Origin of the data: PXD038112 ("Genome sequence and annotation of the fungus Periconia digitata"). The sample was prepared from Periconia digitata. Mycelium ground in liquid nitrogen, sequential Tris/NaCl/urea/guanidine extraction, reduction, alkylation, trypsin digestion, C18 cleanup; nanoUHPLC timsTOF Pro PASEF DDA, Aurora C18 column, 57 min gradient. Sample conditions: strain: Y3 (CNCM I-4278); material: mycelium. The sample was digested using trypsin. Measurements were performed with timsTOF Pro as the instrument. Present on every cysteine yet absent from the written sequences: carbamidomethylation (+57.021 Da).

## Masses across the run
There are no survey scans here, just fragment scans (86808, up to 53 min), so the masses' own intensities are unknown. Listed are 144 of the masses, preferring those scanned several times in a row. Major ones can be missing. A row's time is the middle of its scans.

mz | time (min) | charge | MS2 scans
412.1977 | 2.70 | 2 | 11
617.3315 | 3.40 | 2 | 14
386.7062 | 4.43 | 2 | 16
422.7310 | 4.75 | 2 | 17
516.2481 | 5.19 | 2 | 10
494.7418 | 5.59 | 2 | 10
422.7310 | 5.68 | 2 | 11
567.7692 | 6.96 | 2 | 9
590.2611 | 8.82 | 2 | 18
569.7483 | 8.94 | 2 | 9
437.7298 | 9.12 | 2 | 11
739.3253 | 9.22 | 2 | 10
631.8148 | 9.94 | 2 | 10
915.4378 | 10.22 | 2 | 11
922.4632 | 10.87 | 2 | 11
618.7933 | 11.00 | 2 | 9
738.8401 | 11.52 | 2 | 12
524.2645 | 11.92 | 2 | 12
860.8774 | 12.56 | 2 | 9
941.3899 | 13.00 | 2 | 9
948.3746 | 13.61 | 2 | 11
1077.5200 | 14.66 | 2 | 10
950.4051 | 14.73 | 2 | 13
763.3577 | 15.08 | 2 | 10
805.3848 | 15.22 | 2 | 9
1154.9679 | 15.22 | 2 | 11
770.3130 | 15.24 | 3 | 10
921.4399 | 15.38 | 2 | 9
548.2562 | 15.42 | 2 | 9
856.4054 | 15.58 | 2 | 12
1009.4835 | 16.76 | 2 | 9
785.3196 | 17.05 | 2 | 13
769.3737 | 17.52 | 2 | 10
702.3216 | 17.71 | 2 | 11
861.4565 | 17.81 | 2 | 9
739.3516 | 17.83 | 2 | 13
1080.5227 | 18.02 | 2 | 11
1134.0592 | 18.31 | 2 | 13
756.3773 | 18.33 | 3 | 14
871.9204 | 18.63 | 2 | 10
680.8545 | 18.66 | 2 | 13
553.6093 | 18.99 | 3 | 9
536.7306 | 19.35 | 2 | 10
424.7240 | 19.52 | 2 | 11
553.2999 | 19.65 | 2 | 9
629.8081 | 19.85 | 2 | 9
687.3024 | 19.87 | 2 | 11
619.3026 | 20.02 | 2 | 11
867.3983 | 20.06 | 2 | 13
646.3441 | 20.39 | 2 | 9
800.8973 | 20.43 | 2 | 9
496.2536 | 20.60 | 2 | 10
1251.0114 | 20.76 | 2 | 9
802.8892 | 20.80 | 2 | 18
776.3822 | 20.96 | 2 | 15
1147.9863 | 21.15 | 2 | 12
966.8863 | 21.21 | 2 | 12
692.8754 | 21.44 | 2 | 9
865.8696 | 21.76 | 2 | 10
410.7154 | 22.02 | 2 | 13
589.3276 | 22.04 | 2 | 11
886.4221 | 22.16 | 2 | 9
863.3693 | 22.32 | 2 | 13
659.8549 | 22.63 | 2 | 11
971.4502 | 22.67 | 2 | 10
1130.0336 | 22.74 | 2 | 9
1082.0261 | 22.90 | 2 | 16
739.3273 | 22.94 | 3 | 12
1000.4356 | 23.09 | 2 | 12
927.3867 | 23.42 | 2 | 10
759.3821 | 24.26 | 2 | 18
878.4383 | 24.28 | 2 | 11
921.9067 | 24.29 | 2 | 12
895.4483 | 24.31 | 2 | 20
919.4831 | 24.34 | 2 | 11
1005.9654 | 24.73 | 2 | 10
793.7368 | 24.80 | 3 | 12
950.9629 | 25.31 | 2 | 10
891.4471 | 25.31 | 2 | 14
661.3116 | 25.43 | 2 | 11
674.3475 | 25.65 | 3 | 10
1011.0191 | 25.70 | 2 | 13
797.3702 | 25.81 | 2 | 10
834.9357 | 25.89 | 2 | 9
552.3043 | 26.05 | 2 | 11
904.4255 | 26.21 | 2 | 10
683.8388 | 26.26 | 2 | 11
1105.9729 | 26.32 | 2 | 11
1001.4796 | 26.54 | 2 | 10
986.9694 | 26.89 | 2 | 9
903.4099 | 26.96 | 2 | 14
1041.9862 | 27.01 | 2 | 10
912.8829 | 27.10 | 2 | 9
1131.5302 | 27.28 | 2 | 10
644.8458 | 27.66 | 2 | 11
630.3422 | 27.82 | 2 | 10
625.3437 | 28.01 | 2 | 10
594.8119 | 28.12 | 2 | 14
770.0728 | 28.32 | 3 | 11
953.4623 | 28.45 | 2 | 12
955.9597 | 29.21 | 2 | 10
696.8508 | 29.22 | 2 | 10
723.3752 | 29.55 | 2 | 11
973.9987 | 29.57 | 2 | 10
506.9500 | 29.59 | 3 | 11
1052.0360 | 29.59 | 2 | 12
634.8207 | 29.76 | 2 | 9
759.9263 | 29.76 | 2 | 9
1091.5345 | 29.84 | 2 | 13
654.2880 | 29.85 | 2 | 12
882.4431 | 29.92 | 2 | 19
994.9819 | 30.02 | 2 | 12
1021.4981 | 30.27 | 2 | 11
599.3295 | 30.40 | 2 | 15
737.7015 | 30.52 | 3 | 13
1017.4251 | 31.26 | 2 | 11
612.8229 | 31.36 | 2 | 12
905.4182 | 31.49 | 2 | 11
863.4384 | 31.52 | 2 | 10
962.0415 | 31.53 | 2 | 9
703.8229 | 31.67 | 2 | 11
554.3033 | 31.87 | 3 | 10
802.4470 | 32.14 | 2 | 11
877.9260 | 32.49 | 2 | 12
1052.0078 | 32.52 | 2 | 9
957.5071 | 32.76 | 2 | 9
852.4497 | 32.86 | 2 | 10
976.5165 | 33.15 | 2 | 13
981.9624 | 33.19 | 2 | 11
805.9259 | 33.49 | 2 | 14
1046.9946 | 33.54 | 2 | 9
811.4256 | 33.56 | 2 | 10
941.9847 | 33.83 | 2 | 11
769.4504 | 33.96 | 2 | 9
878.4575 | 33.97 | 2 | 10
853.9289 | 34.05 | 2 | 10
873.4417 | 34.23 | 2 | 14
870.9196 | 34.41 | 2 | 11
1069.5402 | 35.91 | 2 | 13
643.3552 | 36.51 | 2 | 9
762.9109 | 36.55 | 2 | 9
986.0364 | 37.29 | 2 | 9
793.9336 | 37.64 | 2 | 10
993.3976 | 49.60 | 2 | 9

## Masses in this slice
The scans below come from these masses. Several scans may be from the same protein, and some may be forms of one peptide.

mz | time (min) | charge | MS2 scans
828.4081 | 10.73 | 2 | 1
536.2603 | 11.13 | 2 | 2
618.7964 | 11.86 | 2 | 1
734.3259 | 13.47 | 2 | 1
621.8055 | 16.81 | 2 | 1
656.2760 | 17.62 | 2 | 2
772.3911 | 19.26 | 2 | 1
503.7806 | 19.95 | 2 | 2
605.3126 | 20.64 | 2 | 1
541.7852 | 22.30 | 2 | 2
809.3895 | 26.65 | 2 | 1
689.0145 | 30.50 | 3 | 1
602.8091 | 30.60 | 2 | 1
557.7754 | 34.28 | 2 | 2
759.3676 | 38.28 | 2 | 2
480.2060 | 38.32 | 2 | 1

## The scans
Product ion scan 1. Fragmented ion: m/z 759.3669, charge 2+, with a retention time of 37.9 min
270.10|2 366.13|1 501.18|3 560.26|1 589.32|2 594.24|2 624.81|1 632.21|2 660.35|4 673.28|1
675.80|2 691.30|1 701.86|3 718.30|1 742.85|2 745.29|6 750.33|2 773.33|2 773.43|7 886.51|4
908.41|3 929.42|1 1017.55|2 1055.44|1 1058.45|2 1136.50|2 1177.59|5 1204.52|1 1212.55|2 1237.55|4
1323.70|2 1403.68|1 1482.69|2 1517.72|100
Top hit: DPGACMILAELAEK (near certain, 99%)
Protein: methylmalonate-semialdehyde dehydrogenase (CoA acylating) (PDIGIT_LOCUS5205, A0A9W4UC23)
Ion assignments: 270.10 (b(3)+) | 501.18 (b(5)+) | 589.32 (y(5)+) | 624.81 (y(11)++) | 632.21 (b(6)+) | 660.35 (y(6)+) | 701.86 (y(13)++) | 745.29 (b(7)+) | 773.43 (y(7)+) | 886.51 (y(8)+) | 929.42 (b(9)+) | 1017.55 (y(9)+) | 1058.45 (b(10)+) | 1177.59 (y(10)+) | 1517.72 (prec+)

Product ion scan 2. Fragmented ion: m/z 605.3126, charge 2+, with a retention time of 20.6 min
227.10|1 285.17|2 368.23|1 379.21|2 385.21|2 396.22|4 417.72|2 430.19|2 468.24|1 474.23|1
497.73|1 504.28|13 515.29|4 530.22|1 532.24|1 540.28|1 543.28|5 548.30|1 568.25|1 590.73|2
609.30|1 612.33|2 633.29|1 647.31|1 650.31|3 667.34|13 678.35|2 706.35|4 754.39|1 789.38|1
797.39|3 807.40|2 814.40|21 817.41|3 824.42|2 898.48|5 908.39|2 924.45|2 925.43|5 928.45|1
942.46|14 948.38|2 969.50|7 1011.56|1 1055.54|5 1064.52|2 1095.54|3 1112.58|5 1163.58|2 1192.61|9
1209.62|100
Top hit: PGIQFYTQQK (near certain, 99%)
Protein: methylmalonate-semialdehyde dehydrogenase (CoA acylating) (PDIGIT_LOCUS5205, A0A9W4UC23)
Ion assignments: 396.22 (b(4)+) | 504.28 (y(4)+) | 515.29 (a(5)+) | 543.28 (b(5)+) | 650.31 (y(5)-NH3+) | 667.34 (y(5)+) | 678.35 (a(6)+) | 706.35 (b(6)+) | 789.38 (b(7)-H2O+) | 797.39 (y(6)-NH3+) | 807.40 (b(7)+) | 814.40 (y(6)+) | 924.45 (y(7)-H2O+) | 925.43 (y(7)-NH3+) | 942.46 (y(7)+) | 1055.54 (y(8)+) | 1095.54 (y(9)-NH3+) | 1112.58 (y(9)+) | 1209.62 (prec+)

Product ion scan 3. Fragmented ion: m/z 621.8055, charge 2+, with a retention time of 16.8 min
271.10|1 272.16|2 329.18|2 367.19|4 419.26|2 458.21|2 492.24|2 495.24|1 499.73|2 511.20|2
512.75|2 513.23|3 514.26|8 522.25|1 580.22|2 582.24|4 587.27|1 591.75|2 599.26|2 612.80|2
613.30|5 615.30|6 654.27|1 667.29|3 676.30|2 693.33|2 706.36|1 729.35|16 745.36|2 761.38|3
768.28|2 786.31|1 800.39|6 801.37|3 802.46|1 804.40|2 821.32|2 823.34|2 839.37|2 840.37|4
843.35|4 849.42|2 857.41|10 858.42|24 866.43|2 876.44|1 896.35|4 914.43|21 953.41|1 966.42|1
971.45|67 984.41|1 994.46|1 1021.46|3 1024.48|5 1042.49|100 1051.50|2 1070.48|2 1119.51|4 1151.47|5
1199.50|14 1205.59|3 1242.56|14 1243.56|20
Top hit: SIAGGGANTFYGK (near certain, 99%)
Protein: methylmalonate-semialdehyde dehydrogenase (CoA acylating) (PDIGIT_LOCUS5205, A0A9W4UC23)
Ion assignments: 272.16 (b(3)+) | 329.18 (b(4)+) | 367.19 (y(3)+) | 513.23 (y(11)-NH3++) | 514.26 (b(7)+) | 612.80 (prec-H2O++) | 613.30 (prec-NH3++) | 615.30 (y(5)+) | 729.35 (b(9)+) | 800.39 (y(7)+) | 840.37 (y(8)-NH3+) | 857.41 (y(8)+) | 914.43 (y(9)+) | 971.45 (y(10)+) | 1021.46 (b(11)-H2O+) | 1024.48 (y(11)-H2O+) | 1042.49 (y(11)+)

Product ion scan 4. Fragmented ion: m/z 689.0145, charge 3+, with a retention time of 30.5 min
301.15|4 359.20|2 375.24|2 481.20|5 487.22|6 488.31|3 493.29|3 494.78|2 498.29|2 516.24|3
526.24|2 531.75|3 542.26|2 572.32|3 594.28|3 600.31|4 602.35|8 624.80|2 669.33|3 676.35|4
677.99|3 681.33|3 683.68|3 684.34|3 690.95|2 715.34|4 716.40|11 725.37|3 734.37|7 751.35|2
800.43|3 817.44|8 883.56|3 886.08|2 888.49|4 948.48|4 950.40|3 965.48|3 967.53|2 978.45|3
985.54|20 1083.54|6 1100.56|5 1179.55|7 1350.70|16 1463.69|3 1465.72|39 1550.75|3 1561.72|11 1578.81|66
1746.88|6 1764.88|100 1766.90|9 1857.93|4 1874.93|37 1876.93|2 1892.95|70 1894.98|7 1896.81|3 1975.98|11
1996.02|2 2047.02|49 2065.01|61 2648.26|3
Top hit: ATQWIDLHDPATNNLVTR (near certain, 99%)
Protein: methylmalonate-semialdehyde dehydrogenase (CoA acylating) (PDIGIT_LOCUS5205, A0A9W4UC23)
Ion assignments: 301.15 (b(3)+) | 375.24 (y(3)+) | 481.20 (internal DLHD) | 487.22 (b(4)+) | 488.31 (y(4)+) | 531.75 (b(9)-H2O++) | 572.32 (a(5)+) | 600.31 (b(5)+) | 602.35 (y(5)+) | 624.80 (b(11)++) | 715.34 (b(6)+) | 716.40 (y(6)+) | 800.43 (y(7)-NH3+) | 817.44 (y(7)+) | 888.49 (y(8)+) | 965.48 (b(8)+) | 967.53 (y(9)-H2O+) | 985.54 (y(9)+) | 1083.54 (y(10)-NH3+) | 1100.56 (y(10)+) | 1350.70 (y(12)+) | 1463.69 (b(13)+) | 1465.72 (y(13)+) | 1578.81 (y(14)+) | 1746.88 (y(15)-H2O+) | 1764.88 (y(15)+) | 1874.93 (y(16)-H2O+) | 1892.95 (y(16)+) | 1975.98 (y(17)-H2O+)

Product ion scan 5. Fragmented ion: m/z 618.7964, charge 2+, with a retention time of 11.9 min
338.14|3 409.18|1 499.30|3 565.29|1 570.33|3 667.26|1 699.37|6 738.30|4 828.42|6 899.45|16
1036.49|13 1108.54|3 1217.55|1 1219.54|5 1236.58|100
Top hit: [Acetyl]-SAHAEEAPLNR (near certain, 99%)
Protein: PLP-dependent transferase (PDIGIT_LOCUS11960, A0A9W4XSA8)
Ion assignments: 338.14 (b(3)+) | 409.18 (b(4)+) | 499.30 (y(4)+) | 570.33 (y(5)+) | 667.26 (b(6)+) | 699.37 (y(6)+) | 738.30 (b(7)+) | 828.42 (y(7)+) | 899.45 (y(8)+) | 1036.49 (y(9)+) | 1236.58 (prec+)

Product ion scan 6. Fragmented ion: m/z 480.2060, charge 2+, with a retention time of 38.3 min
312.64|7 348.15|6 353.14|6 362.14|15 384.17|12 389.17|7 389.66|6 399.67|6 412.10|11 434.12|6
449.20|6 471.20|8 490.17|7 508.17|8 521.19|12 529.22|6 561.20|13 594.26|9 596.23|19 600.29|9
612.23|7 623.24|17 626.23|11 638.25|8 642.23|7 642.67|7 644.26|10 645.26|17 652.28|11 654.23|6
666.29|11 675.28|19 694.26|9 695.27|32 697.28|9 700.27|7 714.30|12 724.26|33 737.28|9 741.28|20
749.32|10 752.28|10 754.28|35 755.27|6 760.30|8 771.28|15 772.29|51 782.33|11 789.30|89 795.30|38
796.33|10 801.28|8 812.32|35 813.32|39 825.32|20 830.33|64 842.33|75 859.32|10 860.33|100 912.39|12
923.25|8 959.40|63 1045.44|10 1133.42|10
Top hit: unknown

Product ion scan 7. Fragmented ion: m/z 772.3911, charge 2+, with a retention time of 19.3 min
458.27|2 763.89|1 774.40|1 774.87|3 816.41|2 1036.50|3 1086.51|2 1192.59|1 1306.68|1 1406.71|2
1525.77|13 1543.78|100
Top hit: HTLGVGYATADVPSR (very likely, 90%)
Protein: 1,3-beta-glucanosyltransferase (PDIGIT_LOCUS15504, A0A9W4UVM2)
Ion assignments: 458.27 (y(4)+) | 816.41 (y(8)+) | 1036.50 (y(10)+) | 1086.51 (b(11)+) | 1192.59 (y(12)+) | 1406.71 (y(14)+) | 1543.78 (prec+)

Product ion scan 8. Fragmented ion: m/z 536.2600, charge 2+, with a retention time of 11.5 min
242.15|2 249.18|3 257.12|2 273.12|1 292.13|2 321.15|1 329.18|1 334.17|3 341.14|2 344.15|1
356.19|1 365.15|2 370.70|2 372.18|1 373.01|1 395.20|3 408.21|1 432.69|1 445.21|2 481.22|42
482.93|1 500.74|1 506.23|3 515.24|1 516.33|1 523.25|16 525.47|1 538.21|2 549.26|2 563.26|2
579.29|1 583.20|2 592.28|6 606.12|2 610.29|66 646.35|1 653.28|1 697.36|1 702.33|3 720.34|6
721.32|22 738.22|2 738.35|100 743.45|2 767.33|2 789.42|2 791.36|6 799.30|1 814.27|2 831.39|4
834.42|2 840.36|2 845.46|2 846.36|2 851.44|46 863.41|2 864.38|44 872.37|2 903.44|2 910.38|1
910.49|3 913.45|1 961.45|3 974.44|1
Top hit: GYIQSQGYR (near certain, 99%)
Protein: 1,3-beta-glucanosyltransferase (PDIGIT_LOCUS15504, A0A9W4UVM2)
Ion assignments: 242.15 (internal IQ) | 273.12 (internal SQG) | 321.15 (y(2)-NH3+) | 329.18 (internal IQS) | 334.17 (b(3)+) | 344.15 (internal QSQ) | 395.20 (y(3)+) | 445.21 (b(4)-NH3+) | 506.23 (y(4)-NH3+) | 523.25 (y(4)+) | 549.26 (b(5)+) | 592.28 (y(5)-H2O+) | 610.29 (y(5)+) | 720.34 (y(6)-H2O+) | 721.32 (y(6)-NH3+) | 738.35 (y(6)+) | 834.42 (y(7)-NH3+) | 851.44 (y(7)+)

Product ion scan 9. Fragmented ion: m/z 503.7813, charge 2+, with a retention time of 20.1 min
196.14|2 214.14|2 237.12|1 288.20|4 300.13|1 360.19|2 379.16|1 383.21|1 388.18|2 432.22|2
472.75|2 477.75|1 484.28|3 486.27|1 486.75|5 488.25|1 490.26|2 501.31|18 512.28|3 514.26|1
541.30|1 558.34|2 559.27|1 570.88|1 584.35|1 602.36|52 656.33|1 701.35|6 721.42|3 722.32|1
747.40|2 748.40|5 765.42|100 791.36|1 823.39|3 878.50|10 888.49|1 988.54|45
Top hit: QIYTNVLR (near certain, 99%)
Protein: 1,3-beta-glucanosyltransferase (PDIGIT_LOCUS15504, A0A9W4UVM2)
Ion assignments: 288.20 (y(2)+) | 379.16 (internal YTN) | 383.21 (y(6)++) | 388.18 (b(3)-NH3+) | 484.28 (y(4)-NH3+) | 488.25 (b(4)-H2O+) | 501.31 (y(4)+) | 584.35 (y(5)-H2O+) | 602.36 (y(5)+) | 701.35 (b(6)-H2O+) | 747.40 (y(6)-H2O+) | 748.40 (y(6)-NH3+) | 765.42 (y(6)+) | 878.50 (y(7)+)

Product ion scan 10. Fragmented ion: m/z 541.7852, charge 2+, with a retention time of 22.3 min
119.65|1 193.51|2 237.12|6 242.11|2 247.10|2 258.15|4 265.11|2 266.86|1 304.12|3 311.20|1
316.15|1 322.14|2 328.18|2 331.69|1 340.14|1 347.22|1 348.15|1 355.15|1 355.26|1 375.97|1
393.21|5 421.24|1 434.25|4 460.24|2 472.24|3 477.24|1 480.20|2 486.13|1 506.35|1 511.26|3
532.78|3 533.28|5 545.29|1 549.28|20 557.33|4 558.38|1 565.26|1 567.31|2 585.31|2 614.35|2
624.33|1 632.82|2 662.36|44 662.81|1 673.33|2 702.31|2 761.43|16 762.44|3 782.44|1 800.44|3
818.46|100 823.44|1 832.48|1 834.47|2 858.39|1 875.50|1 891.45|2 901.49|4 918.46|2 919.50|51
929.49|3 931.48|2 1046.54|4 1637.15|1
Top hit: YTGVIDSLSK (near certain, 99%)
Protein: 1,3-beta-glucanosyltransferase (PDIGIT_LOCUS15504, A0A9W4UVM2)
Ion assignments: 237.12 (a(2)+) | 247.10 (b(2)-H2O+) | 265.11 (b(2)+) | 304.12 (b(3)-H2O+) | 316.15 (internal IDS) | 322.14 (b(3)+) | 328.18 (internal VID) | 331.69 (y(6)++) | 347.22 (y(3)+) | 434.25 (y(4)+) | 532.78 (prec-H2O++) | 533.28 (prec-NH3++) | 549.28 (y(5)+) | 662.36 (y(6)+) | 761.43 (y(7)+) | 800.44 (y(8)-H2O+) | 818.46 (y(8)+) | 901.49 (y(9)-H2O+) | 918.46 (b(9)-H2O+) | 919.50 (y(9)+)

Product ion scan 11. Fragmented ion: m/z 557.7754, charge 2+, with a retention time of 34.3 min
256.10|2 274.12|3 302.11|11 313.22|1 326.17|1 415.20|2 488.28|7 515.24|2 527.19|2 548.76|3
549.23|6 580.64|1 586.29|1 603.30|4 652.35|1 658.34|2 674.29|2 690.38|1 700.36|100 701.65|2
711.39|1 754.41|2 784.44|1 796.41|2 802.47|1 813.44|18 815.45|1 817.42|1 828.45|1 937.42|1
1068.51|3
Top hit: DWLPDLAER (near certain, 99%)
Protein: methylmalonate-semialdehyde dehydrogenase (CoA acylating) (PDIGIT_LOCUS5205, A0A9W4UC23)
Ion assignments: 274.12 (a(2)+) | 302.11 (b(2)+) | 326.17 (internal LPD) | 415.20 (b(3)+) | 488.28 (y(4)+) | 548.76 (prec-H2O++) | 586.29 (y(5)-NH3+) | 603.30 (y(5)+) | 700.36 (y(6)+) | 796.41 (y(7)-NH3+) | 813.44 (y(7)+)

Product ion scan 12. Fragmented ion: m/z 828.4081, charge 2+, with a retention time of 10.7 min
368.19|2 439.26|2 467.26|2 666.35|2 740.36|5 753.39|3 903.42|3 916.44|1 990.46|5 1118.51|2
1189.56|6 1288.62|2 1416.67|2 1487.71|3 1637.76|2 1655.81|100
Top hit: PAAGAVAQSYPTTHER (near certain, 99%)
Protein: methylmalonate-semialdehyde dehydrogenase (CoA acylating) (PDIGIT_LOCUS5205, A0A9W4UC23)
Ion assignments: 368.19 (b(5)+) | 439.26 (a(6)+) | 467.26 (b(6)+) | 666.35 (b(8)+) | 740.36 (y(6)+) | 753.39 (b(9)+) | 903.42 (y(7)+) | 916.44 (b(10)+) | 990.46 (y(8)+) | 1118.51 (y(9)+) | 1189.56 (y(10)+) | 1288.62 (y(11)+) | 1416.67 (y(13)+) | 1487.71 (y(14)+) | 1655.81 (prec+)

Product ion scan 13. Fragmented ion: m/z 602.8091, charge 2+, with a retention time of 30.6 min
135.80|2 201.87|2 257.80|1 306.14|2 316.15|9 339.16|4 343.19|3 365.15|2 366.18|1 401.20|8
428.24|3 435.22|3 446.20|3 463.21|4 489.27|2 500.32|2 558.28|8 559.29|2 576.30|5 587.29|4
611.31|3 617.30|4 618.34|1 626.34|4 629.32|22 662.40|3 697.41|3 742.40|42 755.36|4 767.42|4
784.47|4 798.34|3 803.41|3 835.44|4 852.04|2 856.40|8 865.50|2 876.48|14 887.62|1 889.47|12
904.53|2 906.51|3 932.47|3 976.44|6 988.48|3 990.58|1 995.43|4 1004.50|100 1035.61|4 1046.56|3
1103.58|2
Top hit: TVDFIIDEPR (near certain, 99%)
Protein: methylmalonate-semialdehyde dehydrogenase (CoA acylating) (PDIGIT_LOCUS5205, A0A9W4UC23)
Ion assignments: 316.15 (b(3)+) | 401.20 (y(3)+) | 463.21 (b(4)+) | 576.30 (b(5)+) | 611.31 (y(5)-H2O+) | 629.32 (y(5)+) | 742.40 (y(6)+) | 889.47 (y(7)+) | 1004.50 (y(8)+) | 1103.58 (y(9)+)

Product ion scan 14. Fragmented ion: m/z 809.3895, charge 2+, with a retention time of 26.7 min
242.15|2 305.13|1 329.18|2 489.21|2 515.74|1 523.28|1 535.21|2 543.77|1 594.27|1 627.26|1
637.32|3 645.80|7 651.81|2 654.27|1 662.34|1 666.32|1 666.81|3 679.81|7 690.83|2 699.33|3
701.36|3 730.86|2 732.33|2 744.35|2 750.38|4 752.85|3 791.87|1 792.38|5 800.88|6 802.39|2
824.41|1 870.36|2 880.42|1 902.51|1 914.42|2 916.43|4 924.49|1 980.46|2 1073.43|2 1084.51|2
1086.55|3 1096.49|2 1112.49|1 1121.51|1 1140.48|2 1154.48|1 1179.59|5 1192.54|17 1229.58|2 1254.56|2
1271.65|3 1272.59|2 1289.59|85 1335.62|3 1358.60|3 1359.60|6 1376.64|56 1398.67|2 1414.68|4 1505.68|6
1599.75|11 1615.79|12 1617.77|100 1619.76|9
Top hit: IQSPPDTENFLDNK (very likely, 90%)
Protein: methylmalonate-semialdehyde dehydrogenase (CoA acylating) (PDIGIT_LOCUS5205, A0A9W4UC23)
Ion assignments: 242.15 (b(2)+) | 329.18 (b(3)+) | 523.28 (b(5)+) | 654.27 (internal PPDTEN) | 679.81 (y(12)-H2O++) | 750.38 (y(6)+) | 752.85 (y(13)++) | 800.88 (prec-NH3++) | 980.46 (y(8)+) | 1112.49 (b(10)-NH3+) | 1192.54 (y(10)+) | 1272.59 (y(11)-NH3+) | 1289.59 (y(11)+) | 1358.60 (y(12)-H2O+) | 1359.60 (y(12)-NH3+) | 1376.64 (y(12)+) | 1617.77 (prec+)

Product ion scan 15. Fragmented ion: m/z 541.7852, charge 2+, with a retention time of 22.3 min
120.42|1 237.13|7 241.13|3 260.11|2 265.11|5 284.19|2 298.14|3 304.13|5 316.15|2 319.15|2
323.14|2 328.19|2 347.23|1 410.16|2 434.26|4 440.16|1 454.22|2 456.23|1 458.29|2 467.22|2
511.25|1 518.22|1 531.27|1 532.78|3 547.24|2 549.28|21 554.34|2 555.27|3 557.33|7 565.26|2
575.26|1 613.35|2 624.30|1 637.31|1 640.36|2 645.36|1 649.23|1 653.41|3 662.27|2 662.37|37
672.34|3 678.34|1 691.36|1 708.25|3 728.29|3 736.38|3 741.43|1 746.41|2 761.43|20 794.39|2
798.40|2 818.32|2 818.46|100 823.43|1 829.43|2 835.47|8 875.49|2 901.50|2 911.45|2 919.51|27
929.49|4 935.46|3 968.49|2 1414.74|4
The same precursor as scan 10 and at about the same time. The peaks in common include that scan's b(2)+, y(3)+, y(4)+, y(5)+, y(6)+, y(7)+, y(8)+ and y(9)+.
Top hit: YTGVIDSLSK (near certain, 99%)
Protein: 1,3-beta-glucanosyltransferase (PDIGIT_LOCUS15504, A0A9W4UVM2)
Ion assignments: 237.13 (a(2)+) | 265.11 (b(2)+) | 298.14 (internal IDS-H2O) | 304.13 (b(3)-H2O+) | 316.15 (internal IDS) | 328.19 (internal VID) | 347.23 (y(3)+) | 434.26 (y(4)+) | 531.27 (y(5)-H2O+) | 532.78 (prec-H2O++) | 549.28 (y(5)+) | 662.37 (y(6)+) | 761.43 (y(7)+) | 818.46 (y(8)+) | 901.50 (y(9)-H2O+) | 919.51 (y(9)+)

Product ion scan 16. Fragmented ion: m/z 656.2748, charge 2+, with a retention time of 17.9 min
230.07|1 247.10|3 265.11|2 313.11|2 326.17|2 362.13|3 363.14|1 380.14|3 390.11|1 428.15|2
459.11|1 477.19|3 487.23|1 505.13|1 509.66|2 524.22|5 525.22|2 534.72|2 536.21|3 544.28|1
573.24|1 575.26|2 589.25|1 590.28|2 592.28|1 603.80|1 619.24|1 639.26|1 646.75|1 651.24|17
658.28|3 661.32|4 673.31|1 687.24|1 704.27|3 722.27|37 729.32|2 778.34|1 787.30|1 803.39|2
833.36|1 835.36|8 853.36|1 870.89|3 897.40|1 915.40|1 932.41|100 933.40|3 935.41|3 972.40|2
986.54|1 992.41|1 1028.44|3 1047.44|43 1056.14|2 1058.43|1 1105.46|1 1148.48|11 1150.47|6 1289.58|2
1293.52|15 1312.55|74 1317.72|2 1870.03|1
Top hit: YTDPLADGDGCK (near certain, 99%)
Protein: 1,3-beta-glucanosyltransferase (PDIGIT_LOCUS15504, A0A9W4UVM2)
Ion assignments: 247.10 (b(2)-H2O+) | 362.13 (b(3)-H2O+) | 380.14 (b(3)+) | 477.19 (b(4)+) | 524.22 (y(10)++) | 536.21 (y(5)+) | 590.28 (b(5)+) | 651.24 (y(6)+) | 661.32 (b(6)+) | 704.27 (y(7)-H2O+) | 722.27 (y(7)+) | 833.36 (b(8)+) | 835.36 (y(8)+) | 932.41 (y(9)+) | 1047.44 (y(10)+) | 1148.48 (y(11)+)

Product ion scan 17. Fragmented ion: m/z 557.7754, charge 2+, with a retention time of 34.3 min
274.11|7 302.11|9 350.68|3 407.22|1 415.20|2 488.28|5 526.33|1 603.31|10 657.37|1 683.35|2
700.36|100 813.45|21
Same precursor as scan 11 and at about the same time. The peaks in common include that scan's b(2)+, b(3)+, y(4)+, y(5)+, y(6)+ and y(7)+.
Top hit: DWLPDLAER (near certain, 99%)
Protein: methylmalonate-semialdehyde dehydrogenase (CoA acylating) (PDIGIT_LOCUS5205, A0A9W4UC23)
Ion assignments: 274.11 (a(2)+) | 302.11 (b(2)+) | 350.68 (y(6)++) | 407.22 (y(7)++) | 415.20 (b(3)+) | 488.28 (y(4)+) | 603.31 (y(5)+) | 683.35 (y(6)-NH3+) | 700.36 (y(6)+) | 813.45 (y(7)+)

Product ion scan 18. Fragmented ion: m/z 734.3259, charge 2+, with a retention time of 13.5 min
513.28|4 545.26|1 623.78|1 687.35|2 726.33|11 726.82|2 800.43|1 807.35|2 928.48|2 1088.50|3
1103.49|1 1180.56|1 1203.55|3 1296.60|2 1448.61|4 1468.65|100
Compared with scan 16, the neutral mass is about 156.10 Da heavier. Shifted by that mass: that scan's y(6)+ to 807.35 (y(7)+ here), y(9)+ to 1088.50 (y(10)+ here), y(10)+ to 1203.55 (y(11)+ here).
Top hit: YTDPLADGDGCKR (very likely, 90%)
Protein: 1,3-beta-glucanosyltransferase (PDIGIT_LOCUS15504, A0A9W4UVM2)
Ion assignments: 807.35 (y(7)+) | 1088.50 (y(10)+) | 1203.55 (y(11)+)

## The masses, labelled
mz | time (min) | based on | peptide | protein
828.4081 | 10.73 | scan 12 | PAAGAVAQSYPTTHER | methylmalonate-semialdehyde dehydrogenase (CoA acylating) (A0A9W4UC23)
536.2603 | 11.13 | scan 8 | GYIQSQGYR | 1,3-beta-glucanosyltransferase (A0A9W4UVM2)
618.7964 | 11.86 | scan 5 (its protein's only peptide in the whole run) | [Acetyl]-SAHAEEAPLNR | PLP-dependent transferase (A0A9W4XSA8) (rests on one peptide)
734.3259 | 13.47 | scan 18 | YTDPLADGDGCKR | 1,3-beta-glucanosyltransferase (A0A9W4UVM2)
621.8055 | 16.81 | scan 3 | SIAGGGANTFYGK | methylmalonate-semialdehyde dehydrogenase (CoA acylating) (A0A9W4UC23)
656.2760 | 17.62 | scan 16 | YTDPLADGDGCK | 1,3-beta-glucanosyltransferase (A0A9W4UVM2)
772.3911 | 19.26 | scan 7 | HTLGVGYATADVPSR | 1,3-beta-glucanosyltransferase (A0A9W4UVM2)
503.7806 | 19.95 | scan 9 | QIYTNVLR | 1,3-beta-glucanosyltransferase (A0A9W4UVM2)
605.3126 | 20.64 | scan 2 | PGIQFYTQQK | methylmalonate-semialdehyde dehydrogenase (CoA acylating) (A0A9W4UC23)
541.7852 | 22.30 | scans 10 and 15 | YTGVIDSLSK | 1,3-beta-glucanosyltransferase (A0A9W4UVM2)
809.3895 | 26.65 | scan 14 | IQSPPDTENFLDNK | methylmalonate-semialdehyde dehydrogenase (CoA acylating) (A0A9W4UC23)
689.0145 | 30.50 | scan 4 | ATQWIDLHDPATNNLVTR | methylmalonate-semialdehyde dehydrogenase (CoA acylating) (A0A9W4UC23)
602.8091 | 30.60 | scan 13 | TVDFIIDEPR | methylmalonate-semialdehyde dehydrogenase (CoA acylating) (A0A9W4UC23)
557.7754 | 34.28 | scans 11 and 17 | DWLPDLAER | methylmalonate-semialdehyde dehydrogenase (CoA acylating) (A0A9W4UC23)
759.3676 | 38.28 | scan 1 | DPGACMILAELAEK | methylmalonate-semialdehyde dehydrogenase (CoA acylating) (A0A9W4UC23)
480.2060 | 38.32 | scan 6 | unknown | -

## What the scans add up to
- Scans 1, 2, 3, 4, 11, 12, 13, 14 and 17: 8 peptides of methylmalonate-semialdehyde dehydrogenase (CoA acylating) (PDIGIT_LOCUS5205, A0A9W4UC23). These scans cover residues 52-81, 87-104, 247-260, 277-286, 364-372 and 523-545 of its 569 residues.
- Scans 7, 8, 9, 10, 15, 16 and 18: 6 peptides of 1,3-beta-glucanosyltransferase (PDIGIT_LOCUS15504, A0A9W4UVM2). These scans cover residues 73-85, 92-99, 149-158 and 193-216 of its 558 residues.